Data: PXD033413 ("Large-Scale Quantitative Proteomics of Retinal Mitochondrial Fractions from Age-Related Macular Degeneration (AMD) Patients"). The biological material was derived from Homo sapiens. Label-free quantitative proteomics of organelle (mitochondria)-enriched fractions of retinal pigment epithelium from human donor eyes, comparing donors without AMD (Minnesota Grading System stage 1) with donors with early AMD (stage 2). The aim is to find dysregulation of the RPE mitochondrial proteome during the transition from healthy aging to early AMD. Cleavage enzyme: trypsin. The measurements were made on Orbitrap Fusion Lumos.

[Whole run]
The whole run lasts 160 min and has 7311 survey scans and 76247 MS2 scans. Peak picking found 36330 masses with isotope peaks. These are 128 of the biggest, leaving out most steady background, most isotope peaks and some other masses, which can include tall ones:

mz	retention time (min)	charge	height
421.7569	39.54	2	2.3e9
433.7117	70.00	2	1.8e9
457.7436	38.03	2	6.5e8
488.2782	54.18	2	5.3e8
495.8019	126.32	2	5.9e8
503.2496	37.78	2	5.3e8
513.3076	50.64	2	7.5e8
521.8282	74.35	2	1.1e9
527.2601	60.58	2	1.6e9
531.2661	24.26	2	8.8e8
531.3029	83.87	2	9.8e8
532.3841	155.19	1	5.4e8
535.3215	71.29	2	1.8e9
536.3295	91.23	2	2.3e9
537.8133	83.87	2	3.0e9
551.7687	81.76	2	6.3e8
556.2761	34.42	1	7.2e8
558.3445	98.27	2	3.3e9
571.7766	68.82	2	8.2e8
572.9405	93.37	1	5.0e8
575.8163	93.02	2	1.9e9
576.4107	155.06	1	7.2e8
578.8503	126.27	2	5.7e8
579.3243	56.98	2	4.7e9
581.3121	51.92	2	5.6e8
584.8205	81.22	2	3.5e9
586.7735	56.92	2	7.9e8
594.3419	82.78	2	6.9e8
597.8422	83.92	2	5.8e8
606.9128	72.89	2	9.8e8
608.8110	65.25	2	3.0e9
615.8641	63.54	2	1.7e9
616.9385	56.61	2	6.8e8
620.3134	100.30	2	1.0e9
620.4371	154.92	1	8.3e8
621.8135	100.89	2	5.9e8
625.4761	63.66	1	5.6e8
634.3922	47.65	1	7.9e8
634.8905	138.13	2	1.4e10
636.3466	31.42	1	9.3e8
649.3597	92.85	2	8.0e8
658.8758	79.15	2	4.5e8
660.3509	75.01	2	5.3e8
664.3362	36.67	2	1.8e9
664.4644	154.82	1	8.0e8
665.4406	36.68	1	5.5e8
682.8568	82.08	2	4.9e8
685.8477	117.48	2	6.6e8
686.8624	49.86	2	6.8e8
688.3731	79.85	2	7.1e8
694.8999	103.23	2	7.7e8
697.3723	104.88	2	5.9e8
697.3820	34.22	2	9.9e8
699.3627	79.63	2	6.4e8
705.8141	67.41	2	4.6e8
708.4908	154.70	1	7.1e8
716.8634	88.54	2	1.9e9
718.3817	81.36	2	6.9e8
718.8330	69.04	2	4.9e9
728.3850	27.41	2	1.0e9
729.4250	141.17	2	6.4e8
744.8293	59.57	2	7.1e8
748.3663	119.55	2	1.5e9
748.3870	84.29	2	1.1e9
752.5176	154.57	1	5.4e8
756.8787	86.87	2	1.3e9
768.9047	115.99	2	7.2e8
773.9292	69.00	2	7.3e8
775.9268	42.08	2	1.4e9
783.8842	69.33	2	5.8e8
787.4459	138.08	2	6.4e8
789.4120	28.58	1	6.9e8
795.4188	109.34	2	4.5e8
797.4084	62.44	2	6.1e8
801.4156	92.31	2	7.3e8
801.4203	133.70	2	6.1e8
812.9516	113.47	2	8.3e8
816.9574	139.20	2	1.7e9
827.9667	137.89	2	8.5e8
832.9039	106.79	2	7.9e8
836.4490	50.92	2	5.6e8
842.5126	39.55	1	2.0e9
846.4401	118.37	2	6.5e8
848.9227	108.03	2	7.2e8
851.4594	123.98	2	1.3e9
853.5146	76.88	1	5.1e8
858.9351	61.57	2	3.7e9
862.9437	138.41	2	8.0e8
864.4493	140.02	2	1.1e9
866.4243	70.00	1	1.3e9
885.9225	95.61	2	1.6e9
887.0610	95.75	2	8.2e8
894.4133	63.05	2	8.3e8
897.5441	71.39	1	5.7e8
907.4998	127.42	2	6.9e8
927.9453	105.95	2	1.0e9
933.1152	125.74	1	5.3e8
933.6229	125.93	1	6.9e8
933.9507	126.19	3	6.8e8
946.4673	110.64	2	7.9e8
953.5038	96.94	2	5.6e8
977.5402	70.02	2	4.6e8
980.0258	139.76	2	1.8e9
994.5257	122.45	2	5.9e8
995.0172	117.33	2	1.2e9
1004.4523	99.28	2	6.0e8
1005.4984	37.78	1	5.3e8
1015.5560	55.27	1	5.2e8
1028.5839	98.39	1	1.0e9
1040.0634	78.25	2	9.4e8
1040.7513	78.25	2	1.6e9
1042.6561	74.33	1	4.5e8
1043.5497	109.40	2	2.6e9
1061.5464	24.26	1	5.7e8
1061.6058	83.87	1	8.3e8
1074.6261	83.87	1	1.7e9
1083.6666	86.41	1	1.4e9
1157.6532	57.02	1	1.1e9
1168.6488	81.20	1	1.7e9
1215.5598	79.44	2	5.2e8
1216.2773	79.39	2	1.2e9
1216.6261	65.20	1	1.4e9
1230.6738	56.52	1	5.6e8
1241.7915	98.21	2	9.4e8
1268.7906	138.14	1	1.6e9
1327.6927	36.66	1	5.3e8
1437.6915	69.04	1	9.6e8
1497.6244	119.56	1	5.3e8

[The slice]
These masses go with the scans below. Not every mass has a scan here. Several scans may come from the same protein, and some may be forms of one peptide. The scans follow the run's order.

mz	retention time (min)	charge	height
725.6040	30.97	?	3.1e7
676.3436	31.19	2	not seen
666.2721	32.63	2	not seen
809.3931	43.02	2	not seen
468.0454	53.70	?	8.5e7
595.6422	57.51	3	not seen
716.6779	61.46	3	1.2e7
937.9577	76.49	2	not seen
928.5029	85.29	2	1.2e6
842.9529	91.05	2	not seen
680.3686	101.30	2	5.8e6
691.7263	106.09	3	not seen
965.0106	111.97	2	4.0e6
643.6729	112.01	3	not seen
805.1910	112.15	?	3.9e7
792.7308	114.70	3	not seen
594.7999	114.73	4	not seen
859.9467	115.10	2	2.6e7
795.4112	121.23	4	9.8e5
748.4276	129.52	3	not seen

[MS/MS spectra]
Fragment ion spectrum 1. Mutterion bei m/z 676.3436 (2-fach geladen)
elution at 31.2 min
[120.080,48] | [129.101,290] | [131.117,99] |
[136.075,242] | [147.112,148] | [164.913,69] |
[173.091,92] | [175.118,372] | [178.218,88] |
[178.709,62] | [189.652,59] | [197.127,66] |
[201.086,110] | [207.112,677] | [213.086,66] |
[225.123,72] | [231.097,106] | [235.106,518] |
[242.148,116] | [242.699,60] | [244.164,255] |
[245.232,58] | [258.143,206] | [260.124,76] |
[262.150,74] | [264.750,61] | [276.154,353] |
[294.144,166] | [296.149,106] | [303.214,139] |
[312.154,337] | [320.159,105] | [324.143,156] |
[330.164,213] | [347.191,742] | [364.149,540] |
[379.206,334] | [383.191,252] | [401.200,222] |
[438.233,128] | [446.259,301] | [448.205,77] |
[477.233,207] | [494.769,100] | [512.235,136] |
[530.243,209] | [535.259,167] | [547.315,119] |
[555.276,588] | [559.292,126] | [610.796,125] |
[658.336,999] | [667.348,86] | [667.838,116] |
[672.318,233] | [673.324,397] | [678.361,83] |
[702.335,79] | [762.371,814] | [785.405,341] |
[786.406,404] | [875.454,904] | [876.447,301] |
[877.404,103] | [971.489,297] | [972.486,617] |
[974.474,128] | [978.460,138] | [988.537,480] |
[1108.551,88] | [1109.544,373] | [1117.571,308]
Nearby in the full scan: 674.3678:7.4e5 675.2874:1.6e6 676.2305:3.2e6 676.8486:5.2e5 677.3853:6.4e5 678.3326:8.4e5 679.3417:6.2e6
Potential peptides:
1. AYEILSNEEKR | confident
Source protein: DnaJ homolog subfamily C member 16 (DNAJC16, Q9Y2G8)
Interpreted peaks: 136.075 imm Y, 175.118 y1, 207.112 a2, 235.106 b2, 303.214 y2, 364.149 b3, 438.233 y7^2, 477.233 b4, 494.769 y8^2, 559.292 y9^2, 667.838 p-NH3^2, 762.371 y6, 875.454 y7, 988.537 y8, 1117.571 y9
Probably co-isolated: LQHWIHSC[Carbamidomethyl]LR/2 at m/z 675.35, with 242.148 b2, 379.206 b3, 535.259 y4, 672.318 y5, 785.405 y6, 971.489 y7

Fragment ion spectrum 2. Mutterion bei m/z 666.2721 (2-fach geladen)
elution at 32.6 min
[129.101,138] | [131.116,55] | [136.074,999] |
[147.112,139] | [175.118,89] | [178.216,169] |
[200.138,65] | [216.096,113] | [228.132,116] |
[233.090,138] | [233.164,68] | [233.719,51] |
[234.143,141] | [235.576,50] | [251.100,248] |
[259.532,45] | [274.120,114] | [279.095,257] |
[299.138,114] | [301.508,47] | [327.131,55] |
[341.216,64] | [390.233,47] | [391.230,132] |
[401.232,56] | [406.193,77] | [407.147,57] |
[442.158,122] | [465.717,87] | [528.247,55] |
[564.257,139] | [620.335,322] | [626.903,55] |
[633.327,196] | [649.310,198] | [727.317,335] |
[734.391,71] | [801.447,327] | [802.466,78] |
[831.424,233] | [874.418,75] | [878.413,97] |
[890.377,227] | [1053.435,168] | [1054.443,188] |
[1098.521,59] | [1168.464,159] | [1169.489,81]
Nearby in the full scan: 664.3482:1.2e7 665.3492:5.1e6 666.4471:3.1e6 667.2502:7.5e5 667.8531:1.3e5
Potential peptides:
1. YDYYYNTDSK | confident
Source protein: Ras GTPase-activating-like protein IQGAP2 (IQGAP2, Q13576)
Interpreted peaks: 129.101 y1-H2O, 136.074 imm Y, 147.112 y1, 216.096 internal NT, 234.143 y2, 251.100 a2, 274.120 y5-NH3^2, 279.095 b2, 299.138 internal YY-CO, 327.131 internal YY, 442.158 b3, 564.257 y5, 727.317 y6, 890.377 y7, 1053.435 y8, 1054.443 y8 isotope, 1168.464 y9

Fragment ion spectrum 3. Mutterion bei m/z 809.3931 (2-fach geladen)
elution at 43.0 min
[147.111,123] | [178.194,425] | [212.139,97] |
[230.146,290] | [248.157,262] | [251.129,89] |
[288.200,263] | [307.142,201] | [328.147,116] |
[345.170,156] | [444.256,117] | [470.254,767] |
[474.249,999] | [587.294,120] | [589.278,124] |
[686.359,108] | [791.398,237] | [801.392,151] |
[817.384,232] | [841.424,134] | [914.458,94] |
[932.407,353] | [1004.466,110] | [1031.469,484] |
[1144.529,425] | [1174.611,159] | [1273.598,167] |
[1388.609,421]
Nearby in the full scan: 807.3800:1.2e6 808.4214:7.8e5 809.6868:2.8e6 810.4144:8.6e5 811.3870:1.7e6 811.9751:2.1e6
Potential peptides:
1. TKDEIVDIDDPETK | confident
Source protein: Transient receptor potential cation channel subfamily M member 7 (TRPM7, Q96QT4)
Interpreted peaks: 147.111 y1, 212.139 b2-H2O, 230.146 b2, 248.157 y2, 328.147 b3-NH3, 345.170 b3, 474.249 y4, 587.294 b5, 589.278 y5, 686.359 b6, 801.392 b7, 817.384 y7, 914.458 b8, 932.407 y8, 1031.469 y9, 1144.529 b10, 1273.598 y11, 1388.609 y12

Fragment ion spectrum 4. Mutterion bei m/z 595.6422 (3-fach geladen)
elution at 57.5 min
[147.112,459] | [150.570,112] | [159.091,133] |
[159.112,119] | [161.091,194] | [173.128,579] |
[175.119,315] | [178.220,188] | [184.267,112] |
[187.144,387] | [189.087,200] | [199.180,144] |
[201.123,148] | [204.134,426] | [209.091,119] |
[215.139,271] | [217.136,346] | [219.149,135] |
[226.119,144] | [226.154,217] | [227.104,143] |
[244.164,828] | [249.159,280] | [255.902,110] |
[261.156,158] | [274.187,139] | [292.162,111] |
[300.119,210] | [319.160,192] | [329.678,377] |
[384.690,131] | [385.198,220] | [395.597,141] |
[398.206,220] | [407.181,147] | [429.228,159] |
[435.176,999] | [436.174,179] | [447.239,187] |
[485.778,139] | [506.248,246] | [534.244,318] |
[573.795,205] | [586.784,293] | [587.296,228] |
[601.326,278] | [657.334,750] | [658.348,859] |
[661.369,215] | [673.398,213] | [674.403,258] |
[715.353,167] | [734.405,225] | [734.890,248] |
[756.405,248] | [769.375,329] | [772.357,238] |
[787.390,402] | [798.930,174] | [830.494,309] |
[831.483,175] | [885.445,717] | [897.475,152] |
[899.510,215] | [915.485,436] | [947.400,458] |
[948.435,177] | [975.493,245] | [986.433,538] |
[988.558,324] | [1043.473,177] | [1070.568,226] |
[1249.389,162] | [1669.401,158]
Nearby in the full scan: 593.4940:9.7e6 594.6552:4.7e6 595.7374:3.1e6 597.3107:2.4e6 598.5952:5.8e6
Potential peptides:
1. TSEFHLGLIEGPDKNK | confident
Source protein: Isoform 3 of Microtubule-associated protein 4 (MAP4, P27816-3)
Interpreted peaks: 147.112 y1, 161.091 a2, 189.087 b2, 261.156 y2, 292.162 y5-H2O^2, 300.119 b3-H2O, 329.678 y6^2, 385.198 y7-H2O^2, 601.326 y5, 658.348 y6, 715.353 b6, 734.405 y13^2, 769.375 y7-H2O, 772.357 b7, 787.390 y7, 798.930 y14^2, 885.445 b8, 1070.568 y10

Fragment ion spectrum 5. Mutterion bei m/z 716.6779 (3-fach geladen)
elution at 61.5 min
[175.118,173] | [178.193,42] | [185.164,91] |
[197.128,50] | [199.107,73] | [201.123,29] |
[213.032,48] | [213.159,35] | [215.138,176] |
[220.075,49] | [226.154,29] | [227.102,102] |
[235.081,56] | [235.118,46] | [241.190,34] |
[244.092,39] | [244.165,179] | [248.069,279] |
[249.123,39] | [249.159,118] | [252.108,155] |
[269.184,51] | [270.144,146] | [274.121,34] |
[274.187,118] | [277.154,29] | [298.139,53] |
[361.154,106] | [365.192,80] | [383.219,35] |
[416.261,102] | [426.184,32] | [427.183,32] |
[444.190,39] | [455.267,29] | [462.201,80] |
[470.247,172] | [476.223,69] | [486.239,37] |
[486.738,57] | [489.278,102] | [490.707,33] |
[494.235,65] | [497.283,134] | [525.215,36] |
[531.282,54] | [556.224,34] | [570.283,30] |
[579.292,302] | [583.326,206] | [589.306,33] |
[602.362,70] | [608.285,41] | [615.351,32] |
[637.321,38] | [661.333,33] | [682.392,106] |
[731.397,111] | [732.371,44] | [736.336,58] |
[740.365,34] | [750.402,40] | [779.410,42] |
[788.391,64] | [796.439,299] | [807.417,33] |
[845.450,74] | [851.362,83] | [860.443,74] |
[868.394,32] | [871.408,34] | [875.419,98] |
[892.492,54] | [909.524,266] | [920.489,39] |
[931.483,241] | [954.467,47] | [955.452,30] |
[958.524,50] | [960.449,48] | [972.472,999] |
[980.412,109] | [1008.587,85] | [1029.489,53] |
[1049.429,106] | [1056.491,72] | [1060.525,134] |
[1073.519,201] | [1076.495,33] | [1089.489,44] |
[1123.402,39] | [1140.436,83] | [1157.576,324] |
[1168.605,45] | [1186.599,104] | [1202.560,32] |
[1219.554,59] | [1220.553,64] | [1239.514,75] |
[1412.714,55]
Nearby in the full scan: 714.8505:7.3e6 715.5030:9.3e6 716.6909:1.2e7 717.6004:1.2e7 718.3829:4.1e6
Potential peptides:
1. NHIENQDEC[Carbamidomethyl]VLNVISHAR | confident
Source protein: Large ribosomal subunit protein mL37 (MRPL37, Q9BZE1)
Interpreted peaks: 175.118 y1, 235.081 b2-NH3, 252.108 b2, 365.192 b3, 383.219 y3, 426.184 b7^2, 455.267 y8^2, 470.247 y4, 476.223 b4-H2O, 490.707 b8^2, 494.235 b4, 583.326 y5, 608.285 b5, 682.392 y6, 736.336 b6, 779.410 y7-NH3, 796.439 y7, 851.362 b7, 892.492 y8-NH3, 909.524 y8, 980.412 b8, 1008.587 y9, 1123.402 b9-NH3, 1140.436 b9, 1239.514 b10

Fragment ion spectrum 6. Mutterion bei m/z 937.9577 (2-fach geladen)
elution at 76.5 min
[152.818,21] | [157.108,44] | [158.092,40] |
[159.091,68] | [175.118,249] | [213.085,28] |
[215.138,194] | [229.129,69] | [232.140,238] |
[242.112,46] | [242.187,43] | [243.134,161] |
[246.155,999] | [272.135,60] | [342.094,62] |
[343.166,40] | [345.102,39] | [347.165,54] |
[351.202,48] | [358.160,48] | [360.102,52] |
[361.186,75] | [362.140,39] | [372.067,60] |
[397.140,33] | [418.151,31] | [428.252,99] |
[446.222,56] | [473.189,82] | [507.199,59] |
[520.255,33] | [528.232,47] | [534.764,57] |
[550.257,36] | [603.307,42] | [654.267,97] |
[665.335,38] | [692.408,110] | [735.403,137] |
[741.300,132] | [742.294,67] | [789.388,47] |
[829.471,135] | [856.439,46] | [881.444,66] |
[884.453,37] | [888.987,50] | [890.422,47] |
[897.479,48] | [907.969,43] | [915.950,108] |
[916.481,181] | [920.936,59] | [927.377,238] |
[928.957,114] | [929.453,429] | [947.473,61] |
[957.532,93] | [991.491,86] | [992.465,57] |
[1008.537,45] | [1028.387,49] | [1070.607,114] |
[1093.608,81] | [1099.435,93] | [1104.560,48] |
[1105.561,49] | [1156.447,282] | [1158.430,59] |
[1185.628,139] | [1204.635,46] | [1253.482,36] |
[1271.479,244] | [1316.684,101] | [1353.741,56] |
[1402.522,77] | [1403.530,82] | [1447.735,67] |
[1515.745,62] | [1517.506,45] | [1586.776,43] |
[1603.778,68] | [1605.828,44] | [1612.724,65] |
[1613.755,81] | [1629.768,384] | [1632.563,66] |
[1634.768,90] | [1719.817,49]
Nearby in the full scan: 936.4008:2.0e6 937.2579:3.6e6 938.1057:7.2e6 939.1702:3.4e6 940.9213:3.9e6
Potential peptides:
1. RDTFNHLTTWLEDAR | confident
Source protein: Ras-related protein Rab-2A (RAB2A, P61019)
Interpreted peaks: 157.108 y1-H2O, 158.092 y1-NH3, 159.091 imm W, 175.118 y1, 229.129 y2-NH3, 246.155 y2, 272.135 b2, 343.166 y3-H2O, 361.186 y3, 520.255 b4, 534.764 b9-H2O^2, 603.307 y5, 789.388 y6, 856.439 a7, 884.453 b7, 890.422 y7, 928.957 p-H2O^2, 929.453 p-NH3^2, 991.491 y8, 1104.560 y9, 1105.561 y9 isotope, 1586.776 y13-NH3, 1603.778 y13, 1612.724 b13-NH3, 1629.768 b13
Probably co-isolated: IEDDMDGGDWSFC[Carbamidomethyl]DGR/2 at m/z 937.85, with 232.140 y2, 243.134 b2, 347.165 y3, 358.160 b3, 473.189 b4, 507.199 y4, 654.267 y5, 741.300 y6, 927.377 y7, 1156.447 y10, 1271.479 y11, 1632.563 y14

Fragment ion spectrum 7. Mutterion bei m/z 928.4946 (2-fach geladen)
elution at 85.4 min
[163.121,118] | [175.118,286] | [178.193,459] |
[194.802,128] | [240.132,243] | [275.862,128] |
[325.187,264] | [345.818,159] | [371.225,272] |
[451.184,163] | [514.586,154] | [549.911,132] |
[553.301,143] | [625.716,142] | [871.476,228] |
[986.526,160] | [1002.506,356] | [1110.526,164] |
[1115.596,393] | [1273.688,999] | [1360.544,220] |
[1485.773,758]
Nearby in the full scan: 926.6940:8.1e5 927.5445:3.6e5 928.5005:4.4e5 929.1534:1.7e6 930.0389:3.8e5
Potential peptides:
1. EKLPC[Carbamidomethyl]ILMNNVQQLR | probable
Source protein: Protein unc-13 homolog B (UNC13B, O14795)
Interpreted peaks: 175.118 y1, 240.132 b2-H2O, 371.225 b3, 871.476 y7, 1002.506 y8, 1115.596 y9, 1485.773 y12

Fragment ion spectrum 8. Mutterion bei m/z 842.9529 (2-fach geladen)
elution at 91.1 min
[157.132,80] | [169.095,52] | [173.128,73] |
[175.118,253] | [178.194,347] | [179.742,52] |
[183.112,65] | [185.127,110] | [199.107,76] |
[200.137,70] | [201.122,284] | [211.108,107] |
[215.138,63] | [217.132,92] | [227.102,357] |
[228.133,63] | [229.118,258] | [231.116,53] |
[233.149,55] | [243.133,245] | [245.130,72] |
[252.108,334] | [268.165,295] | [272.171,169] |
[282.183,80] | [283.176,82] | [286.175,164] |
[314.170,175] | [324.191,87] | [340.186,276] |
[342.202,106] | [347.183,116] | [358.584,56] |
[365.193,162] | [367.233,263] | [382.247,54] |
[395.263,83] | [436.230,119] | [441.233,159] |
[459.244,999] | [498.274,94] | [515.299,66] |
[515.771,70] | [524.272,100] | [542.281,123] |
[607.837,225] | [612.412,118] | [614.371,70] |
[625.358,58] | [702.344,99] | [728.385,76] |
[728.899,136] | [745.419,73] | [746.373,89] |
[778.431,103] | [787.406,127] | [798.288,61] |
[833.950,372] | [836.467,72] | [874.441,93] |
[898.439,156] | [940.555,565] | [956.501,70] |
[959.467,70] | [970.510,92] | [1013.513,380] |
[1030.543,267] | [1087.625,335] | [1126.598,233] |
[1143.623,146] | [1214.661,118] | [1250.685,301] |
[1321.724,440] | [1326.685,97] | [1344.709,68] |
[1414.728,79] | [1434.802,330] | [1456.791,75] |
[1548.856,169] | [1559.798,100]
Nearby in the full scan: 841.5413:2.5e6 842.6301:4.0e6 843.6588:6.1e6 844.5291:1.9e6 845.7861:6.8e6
Potential peptides:
1. EVLEALGEVMVSRPR | confident
Source protein: ATP-binding cassette sub-family F member 1 (ABCF1, Q8NE71)
Interpreted peaks: 175.118 y1, 201.122 a2, 211.108 b2-H2O, 229.118 b2, 272.171 y2, 314.170 internal LEA, 324.191 b3-H2O, 342.202 b3, 498.274 y4-NH3, 515.299 y4, 515.771 y9^2, 524.272 b5-H2O, 542.281 b5, 607.837 y11^2, 614.371 y5, 728.385 y6-NH3, 728.899 y13^2, 745.419 y6, 778.431 y14^2, 833.950 p-H2O^2, 956.501 y8-NH3, 1013.513 y9-NH3, 1030.543 y9, 1126.598 y10-NH3, 1143.623 y10, 1214.661 y11, 1326.685 y12-NH3, 1456.791 y13
Probably co-isolated: HNIAYFPQIVSVAAR/2 at m/z 843.46, with 252.108 b2, 365.193 b3, 436.230 b4, 940.555 y9, 1087.625 y10, 1250.685 y11, 1321.724 y12, 1434.802 y13, 1548.856 y14

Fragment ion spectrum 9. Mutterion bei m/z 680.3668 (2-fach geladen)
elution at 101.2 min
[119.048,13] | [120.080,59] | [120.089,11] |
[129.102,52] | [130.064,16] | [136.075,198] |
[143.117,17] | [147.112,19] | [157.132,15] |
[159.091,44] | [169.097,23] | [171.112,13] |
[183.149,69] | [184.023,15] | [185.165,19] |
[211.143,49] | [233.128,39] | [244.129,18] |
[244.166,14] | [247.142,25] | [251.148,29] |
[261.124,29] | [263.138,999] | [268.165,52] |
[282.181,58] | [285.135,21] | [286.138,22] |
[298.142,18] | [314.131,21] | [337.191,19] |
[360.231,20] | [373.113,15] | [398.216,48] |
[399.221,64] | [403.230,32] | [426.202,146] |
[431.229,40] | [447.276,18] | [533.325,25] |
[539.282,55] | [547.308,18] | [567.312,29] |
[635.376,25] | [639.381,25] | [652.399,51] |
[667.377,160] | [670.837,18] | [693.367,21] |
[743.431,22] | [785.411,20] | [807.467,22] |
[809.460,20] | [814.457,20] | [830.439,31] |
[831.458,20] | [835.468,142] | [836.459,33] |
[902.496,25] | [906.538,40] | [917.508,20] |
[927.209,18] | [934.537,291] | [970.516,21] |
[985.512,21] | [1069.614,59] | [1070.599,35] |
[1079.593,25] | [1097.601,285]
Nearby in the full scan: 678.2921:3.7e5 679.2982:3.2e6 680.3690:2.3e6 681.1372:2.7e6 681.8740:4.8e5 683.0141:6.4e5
Potential peptides:
1. KPEAQLPAVYPF | likely
Source protein: Ras GTPase-activating-like protein IQGAP2 (IQGAP2, Q13576), if the peptide is right
Interpreted peaks: 120.080 imm F, 136.075 imm Y, 143.117 internal AV-CO, 169.097 internal PA, 171.112 internal AV, 183.149 internal LP-CO, 211.143 internal LP, 233.128 internal YP-CO, 261.124 internal YP, 263.138 y2, 268.165 internal PAV, 282.181 internal LPA, 298.142 internal PEA, 337.191 b3-H2O, 426.202 y3, 431.229 internal PAVY, 539.282 internal PEAQL, 639.381 a6, 667.377 b6, 693.367 y6, 807.467 a8, 835.468 b8, 906.538 a9, 917.508 b9-NH3, 934.537 b9, 1079.593 b10-H2O, 1097.601 b10

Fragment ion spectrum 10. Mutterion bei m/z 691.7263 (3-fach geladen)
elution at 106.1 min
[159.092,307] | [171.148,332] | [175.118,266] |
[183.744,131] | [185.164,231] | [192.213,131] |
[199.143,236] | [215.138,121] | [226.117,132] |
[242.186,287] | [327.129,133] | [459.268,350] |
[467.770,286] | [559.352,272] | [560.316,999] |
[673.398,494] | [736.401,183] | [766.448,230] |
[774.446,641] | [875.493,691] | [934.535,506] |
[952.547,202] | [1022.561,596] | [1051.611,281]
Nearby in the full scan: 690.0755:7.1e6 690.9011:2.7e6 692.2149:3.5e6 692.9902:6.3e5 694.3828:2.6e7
Potential peptides:
1. VVLKPNDVSVFTTLTINGR | confident
Source protein: Rap guanine nucleotide exchange factor 4 (RAPGEF4, Q8WZA2)
Interpreted peaks: 171.148 a2, 175.118 y1, 199.143 b2, 215.138 internal TL, 242.186 internal LK, 327.129 internal PND, 459.268 y4, 467.770 b9-H2O^2, 560.316 y5, 673.398 y6, 766.448 b7, 774.446 y7, 875.493 y8, 934.535 b9-H2O, 952.547 b9, 1022.561 y9, 1051.611 b10

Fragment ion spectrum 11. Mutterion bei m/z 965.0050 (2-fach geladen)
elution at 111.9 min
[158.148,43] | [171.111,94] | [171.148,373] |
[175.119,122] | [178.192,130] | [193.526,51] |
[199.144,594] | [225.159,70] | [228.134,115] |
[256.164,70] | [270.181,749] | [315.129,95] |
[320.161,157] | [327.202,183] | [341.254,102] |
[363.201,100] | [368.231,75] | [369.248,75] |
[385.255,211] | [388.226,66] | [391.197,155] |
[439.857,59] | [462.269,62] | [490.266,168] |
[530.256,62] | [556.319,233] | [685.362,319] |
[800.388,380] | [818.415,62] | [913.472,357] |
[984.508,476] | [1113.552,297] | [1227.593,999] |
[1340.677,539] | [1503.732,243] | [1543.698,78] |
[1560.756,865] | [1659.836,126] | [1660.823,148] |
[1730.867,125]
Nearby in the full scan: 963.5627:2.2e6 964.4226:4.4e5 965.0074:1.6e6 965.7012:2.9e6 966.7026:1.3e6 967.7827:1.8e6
Potential peptides:
1. VVAVGYINEAIDEGNPLR | confident
Source protein: Ras GTPase-activating-like protein IQGAP2 (IQGAP2, Q13576)
Interpreted peaks: 171.111 internal VA, 171.148 a2, 175.119 y1, 199.144 b2, 228.134 internal IN, 270.181 b3, 315.129 internal NEA, 320.161 internal VGY, 327.202 internal VAVG, 341.254 a4, 368.231 y3-NH3, 369.248 b4, 385.255 y3, 391.197 internal YIN, 556.319 y5, 685.362 y6, 800.388 y7, 913.472 y8, 984.508 y9, 1113.552 y10, 1227.593 y11, 1340.677 y12, 1503.732 y13, 1560.756 y14, 1659.836 y15, 1730.867 y16

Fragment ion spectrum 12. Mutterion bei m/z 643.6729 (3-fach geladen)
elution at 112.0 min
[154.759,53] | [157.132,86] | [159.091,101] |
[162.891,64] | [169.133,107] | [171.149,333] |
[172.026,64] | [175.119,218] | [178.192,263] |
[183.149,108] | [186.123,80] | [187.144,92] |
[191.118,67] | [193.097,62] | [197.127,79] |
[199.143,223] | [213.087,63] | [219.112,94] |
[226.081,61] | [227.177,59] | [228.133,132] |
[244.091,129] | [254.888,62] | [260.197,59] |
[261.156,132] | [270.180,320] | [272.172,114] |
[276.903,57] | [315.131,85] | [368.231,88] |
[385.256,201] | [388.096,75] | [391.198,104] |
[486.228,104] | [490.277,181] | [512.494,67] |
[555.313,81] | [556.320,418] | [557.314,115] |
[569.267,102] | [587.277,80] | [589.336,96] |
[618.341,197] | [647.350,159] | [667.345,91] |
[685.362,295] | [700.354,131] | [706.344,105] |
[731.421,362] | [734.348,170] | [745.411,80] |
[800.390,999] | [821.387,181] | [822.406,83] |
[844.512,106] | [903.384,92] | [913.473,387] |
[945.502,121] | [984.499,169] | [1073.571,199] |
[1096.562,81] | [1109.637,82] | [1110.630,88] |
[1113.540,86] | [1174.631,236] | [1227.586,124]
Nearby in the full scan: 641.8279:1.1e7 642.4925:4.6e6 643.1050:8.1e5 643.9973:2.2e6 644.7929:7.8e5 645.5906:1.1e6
The same neutral mass as scan 11, in a different charge state and at about the same time. Recurring here: scan 11's y3, y5, y6, y7, y8, y9, y10 and y11.
Potential peptides:
1. VVAVGYINEAIDEGNPLR | confident
Source protein: Ras GTPase-activating-like protein IQGAP2 (IQGAP2, Q13576)
Interpreted peaks: 171.149 a2, 175.119 y1, 199.143 b2, 226.081 internal NE-H2O, 228.133 internal IN, 244.091 internal NE, 270.180 b3, 315.131 internal NEA, 368.231 y3-NH3, 385.256 y3, 391.198 internal YIN, 556.320 y5, 589.336 b6, 667.345 y6-H2O, 685.362 y6, 800.390 y7, 913.473 y8, 945.502 b9, 984.499 y9, 1113.540 y10, 1227.586 y11

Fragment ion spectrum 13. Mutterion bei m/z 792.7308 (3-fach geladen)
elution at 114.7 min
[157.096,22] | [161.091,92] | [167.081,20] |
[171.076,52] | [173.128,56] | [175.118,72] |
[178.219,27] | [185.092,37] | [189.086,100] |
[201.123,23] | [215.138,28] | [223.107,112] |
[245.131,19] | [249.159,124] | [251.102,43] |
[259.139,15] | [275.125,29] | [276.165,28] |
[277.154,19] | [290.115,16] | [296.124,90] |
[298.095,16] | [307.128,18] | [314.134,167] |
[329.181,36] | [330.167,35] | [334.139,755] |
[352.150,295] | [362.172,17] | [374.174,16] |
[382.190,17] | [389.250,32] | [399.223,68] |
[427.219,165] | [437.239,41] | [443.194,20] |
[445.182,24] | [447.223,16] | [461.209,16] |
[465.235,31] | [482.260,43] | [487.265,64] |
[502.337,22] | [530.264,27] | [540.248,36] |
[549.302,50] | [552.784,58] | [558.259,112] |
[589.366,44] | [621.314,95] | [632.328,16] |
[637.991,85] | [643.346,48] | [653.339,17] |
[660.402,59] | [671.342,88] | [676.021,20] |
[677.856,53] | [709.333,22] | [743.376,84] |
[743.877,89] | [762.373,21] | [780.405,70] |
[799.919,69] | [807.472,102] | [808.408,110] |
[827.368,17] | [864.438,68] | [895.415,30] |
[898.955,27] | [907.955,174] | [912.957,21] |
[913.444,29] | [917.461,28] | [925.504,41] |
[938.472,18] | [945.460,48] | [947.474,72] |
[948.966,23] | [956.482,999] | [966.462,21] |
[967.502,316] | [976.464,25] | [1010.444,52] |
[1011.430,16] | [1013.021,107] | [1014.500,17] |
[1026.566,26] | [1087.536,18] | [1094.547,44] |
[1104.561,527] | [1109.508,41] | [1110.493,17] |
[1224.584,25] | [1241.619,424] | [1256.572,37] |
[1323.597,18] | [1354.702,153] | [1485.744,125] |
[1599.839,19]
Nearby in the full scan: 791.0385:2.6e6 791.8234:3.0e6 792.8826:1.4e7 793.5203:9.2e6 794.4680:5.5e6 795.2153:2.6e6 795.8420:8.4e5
Potential peptides:
1. TSYLPSEIMLHHC[Carbamidomethyl]FASLLTR | confident
Source protein: Inward rectifier potassium channel 13 (KCNJ13, O60928)
Interpreted peaks: 157.096 internal PS-CO, 161.091 a2, 167.081 internal PS-H2O, 171.076 b2-H2O, 175.118 y1, 185.092 internal PS, 189.086 b2, 215.138 internal LT, 223.107 internal SY-CO, 245.131 internal IM, 249.159 internal YL-CO, 251.102 internal SY, 259.139 y2-NH3, 275.125 internal HH, 276.165 y2, 277.154 internal YL, 296.124 internal PSE-H2O, 298.095 internal HC[Carbamidomethyl], 314.134 internal PSE, 330.167 internal SEI, 334.139 b3-H2O, 352.150 b3, 374.174 internal EIM, 382.190 internal MLH, 389.250 y3, 427.219 internal LPSE, 437.239 a4, 447.223 b4-H2O, 461.209 internal SEIM, 465.235 b4, 502.337 y4, 552.784 y9^2, 558.259 internal PSEIM, 589.366 y5, 621.314 y10^2, 660.402 y6, 671.342 internal PSEIML, 677.856 y11^2, 743.376 y12^2, 743.877 y12^2 isotope, 799.919 y13^2, 807.472 y7, 864.438 y14^2, 898.955 y15-H2O^2, 907.955 y15^2, 947.474 y16-H2O^2, 956.482 y16^2, 967.502 y8, 1013.021 y17^2, 1087.536 y9-NH3, 1094.547 y18^2, 1104.561 y9, 1224.584 y10-NH3, 1241.619 y10, 1354.702 y11, 1485.744 y12
Probably co-isolated: SIQFVDWC[Carbamidomethyl]PTGFK/2 at m/z 792.88, with 201.123 b2, 329.181 b3, 549.302 y5, 709.333 y6, 895.415 y7, 1010.444 y8, 1109.508 y9, 1256.572 y10

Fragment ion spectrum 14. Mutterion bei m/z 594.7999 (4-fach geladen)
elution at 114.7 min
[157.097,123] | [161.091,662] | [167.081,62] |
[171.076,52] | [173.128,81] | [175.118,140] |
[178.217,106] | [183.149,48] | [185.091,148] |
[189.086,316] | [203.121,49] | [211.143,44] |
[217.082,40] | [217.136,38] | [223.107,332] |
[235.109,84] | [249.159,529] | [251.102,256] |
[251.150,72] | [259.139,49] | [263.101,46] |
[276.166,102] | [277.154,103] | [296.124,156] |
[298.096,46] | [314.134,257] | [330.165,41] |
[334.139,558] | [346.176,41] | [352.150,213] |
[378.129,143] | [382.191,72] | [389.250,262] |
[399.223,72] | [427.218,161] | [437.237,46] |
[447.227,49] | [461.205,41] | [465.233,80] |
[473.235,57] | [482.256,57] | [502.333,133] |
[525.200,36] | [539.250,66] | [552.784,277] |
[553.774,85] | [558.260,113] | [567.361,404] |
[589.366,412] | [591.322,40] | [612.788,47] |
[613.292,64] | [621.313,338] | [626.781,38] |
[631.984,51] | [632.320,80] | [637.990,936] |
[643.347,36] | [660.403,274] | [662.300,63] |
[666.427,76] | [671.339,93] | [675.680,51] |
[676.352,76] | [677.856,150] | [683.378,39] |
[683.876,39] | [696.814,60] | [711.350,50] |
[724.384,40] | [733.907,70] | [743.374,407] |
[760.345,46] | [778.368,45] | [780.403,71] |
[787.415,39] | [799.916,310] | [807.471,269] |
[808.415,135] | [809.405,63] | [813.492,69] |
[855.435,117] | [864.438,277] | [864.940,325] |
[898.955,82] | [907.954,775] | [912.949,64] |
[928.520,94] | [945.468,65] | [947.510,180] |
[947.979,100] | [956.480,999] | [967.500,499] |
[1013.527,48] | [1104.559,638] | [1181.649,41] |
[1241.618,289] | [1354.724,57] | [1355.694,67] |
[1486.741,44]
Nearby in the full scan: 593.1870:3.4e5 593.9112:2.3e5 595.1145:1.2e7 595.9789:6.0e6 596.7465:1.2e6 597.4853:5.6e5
The same neutral mass as scan 13, in a different charge state and at about the same time. The peaks in common include scan 13's y10, y10^2, y11^2, y12^2, y13^2, y14^2, y15^2 and y16^2.
Potential peptides:
1. TSYLPSEIMLHHC[Carbamidomethyl]FASLLTR | confident
Source protein: Inward rectifier potassium channel 13 (KCNJ13, O60928)
Interpreted peaks: 157.097 internal PS-CO, 161.091 a2, 167.081 internal PS-H2O, 171.076 b2-H2O, 175.118 y1, 183.149 internal LP-CO, 185.091 internal PS, 189.086 b2, 211.143 internal LP, 217.082 internal SE, 223.107 internal SY-CO, 249.159 internal YL-CO, 251.102 internal SY, 251.150 internal LH, 259.139 y2-NH3, 276.166 y2, 277.154 internal YL, 296.124 internal PSE-H2O, 298.096 internal HC[Carbamidomethyl], 314.134 internal PSE, 330.165 internal SEI, 334.139 b3-H2O, 352.150 b3, 382.191 internal MLH, 389.250 y3, 427.218 internal LPSE, 437.237 a4, 447.227 b4-H2O, 461.205 internal SEIM, 465.233 b4, 502.333 y4, 552.784 y9^2, 558.260 internal PSEIM, 589.366 y5, 621.313 y10^2, 637.990 y16^3, 660.403 y6, 671.339 internal PSEIML, 675.680 y17^3, 677.856 y11^2, 743.374 y12^2, 760.345 b7-H2O, 799.916 y13^2, 807.471 y7, 855.435 y14-H2O^2, 864.438 y14^2, 864.940 y14^2 isotope, 898.955 y15-H2O^2, 907.954 y15^2, 956.480 y16^2, 967.500 y8, 1104.559 y9, 1241.618 y10

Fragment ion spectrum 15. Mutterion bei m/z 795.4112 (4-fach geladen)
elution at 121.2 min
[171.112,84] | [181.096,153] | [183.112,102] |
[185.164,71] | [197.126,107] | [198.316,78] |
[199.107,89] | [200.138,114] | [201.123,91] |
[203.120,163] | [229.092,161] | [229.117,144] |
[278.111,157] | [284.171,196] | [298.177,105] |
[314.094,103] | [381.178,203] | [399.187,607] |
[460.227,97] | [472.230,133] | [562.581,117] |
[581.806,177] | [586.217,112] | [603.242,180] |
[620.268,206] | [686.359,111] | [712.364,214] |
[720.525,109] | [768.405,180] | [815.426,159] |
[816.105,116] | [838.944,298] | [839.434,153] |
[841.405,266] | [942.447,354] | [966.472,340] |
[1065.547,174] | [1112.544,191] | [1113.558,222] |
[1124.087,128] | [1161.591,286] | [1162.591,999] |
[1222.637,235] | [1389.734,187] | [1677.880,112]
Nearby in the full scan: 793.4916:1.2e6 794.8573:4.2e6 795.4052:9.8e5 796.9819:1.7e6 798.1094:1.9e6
Potential peptides: no confident match

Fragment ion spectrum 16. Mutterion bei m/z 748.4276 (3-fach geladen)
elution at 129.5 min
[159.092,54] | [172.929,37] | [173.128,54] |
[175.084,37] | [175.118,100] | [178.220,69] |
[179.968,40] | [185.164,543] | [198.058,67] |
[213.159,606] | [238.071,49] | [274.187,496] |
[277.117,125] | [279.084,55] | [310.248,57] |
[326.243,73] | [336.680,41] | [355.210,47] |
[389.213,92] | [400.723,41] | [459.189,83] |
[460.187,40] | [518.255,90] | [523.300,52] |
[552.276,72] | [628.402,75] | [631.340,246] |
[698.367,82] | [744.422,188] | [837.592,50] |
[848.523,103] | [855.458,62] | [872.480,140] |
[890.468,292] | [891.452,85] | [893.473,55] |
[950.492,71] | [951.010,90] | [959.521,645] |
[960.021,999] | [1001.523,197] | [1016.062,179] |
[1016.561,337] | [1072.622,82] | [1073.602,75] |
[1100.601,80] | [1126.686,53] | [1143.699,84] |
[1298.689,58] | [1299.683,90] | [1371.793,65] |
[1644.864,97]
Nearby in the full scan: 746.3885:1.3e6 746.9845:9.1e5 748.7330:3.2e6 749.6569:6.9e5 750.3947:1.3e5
Potential peptides:
1. VLLPTRPAPPTVEQILEDVR | confident
Source protein: UPF0449 protein C19orf25 (C19orf25, Q9UFG5)
Interpreted peaks: 175.118 y1, 185.164 a2, 213.159 b2, 274.187 y2, 326.243 b3, 355.210 internal PTR, 389.213 y3, 518.255 y4, 523.300 internal PTRPA, 631.340 y5, 744.422 y6, 855.458 y7-NH3, 872.480 y7, 951.010 y17-NH3^2, 959.521 y17^2, 960.021 y17^2 isotope, 1001.523 y8, 1016.062 y18^2, 1016.561 y18^2 isotope, 1100.601 y9, 1298.689 y11, 1299.683 y11 isotope, 1371.793 b13

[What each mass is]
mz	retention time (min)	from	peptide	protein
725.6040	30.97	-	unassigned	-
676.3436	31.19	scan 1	AYEILSNEEKR	DNAJC16
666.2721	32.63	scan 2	YDYYYNTDSK	IQGAP2
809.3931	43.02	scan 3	TKDEIVDIDDPETK	TRPM7
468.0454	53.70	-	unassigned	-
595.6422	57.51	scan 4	TSEFHLGLIEGPDKNK	MAP4
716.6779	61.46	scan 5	NHIENQDEC[Carbamidomethyl]VLNVISHAR	MRPL37
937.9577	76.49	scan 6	RDTFNHLTTWLEDAR	RAB2A
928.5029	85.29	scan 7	EKLPC[Carbamidomethyl]ILMNNVQQLR	UNC13B
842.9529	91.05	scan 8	EVLEALGEVMVSRPR	ABCF1
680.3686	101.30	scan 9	KPEAQLPAVYPF (uncertain)	IQGAP2, if the peptide is right
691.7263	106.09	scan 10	VVLKPNDVSVFTTLTINGR	RAPGEF4
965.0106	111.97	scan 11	VVAVGYINEAIDEGNPLR	IQGAP2
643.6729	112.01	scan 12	VVAVGYINEAIDEGNPLR	IQGAP2
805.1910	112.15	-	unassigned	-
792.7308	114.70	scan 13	TSYLPSEIMLHHC[Carbamidomethyl]FASLLTR	KCNJ13
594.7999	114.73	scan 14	TSYLPSEIMLHHC[Carbamidomethyl]FASLLTR	KCNJ13
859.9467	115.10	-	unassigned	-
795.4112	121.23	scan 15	unassigned	-
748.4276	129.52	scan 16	VLLPTRPAPPTVEQILEDVR	C19orf25

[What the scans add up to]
- Scans 2, 11 and 12: 2 peptides of Ras GTPase-activating-like protein IQGAP2 (IQGAP2, Q13576). These scans cover residues 454-471 and 609-618 of its 1575 residues. Scan 9 may belong here too.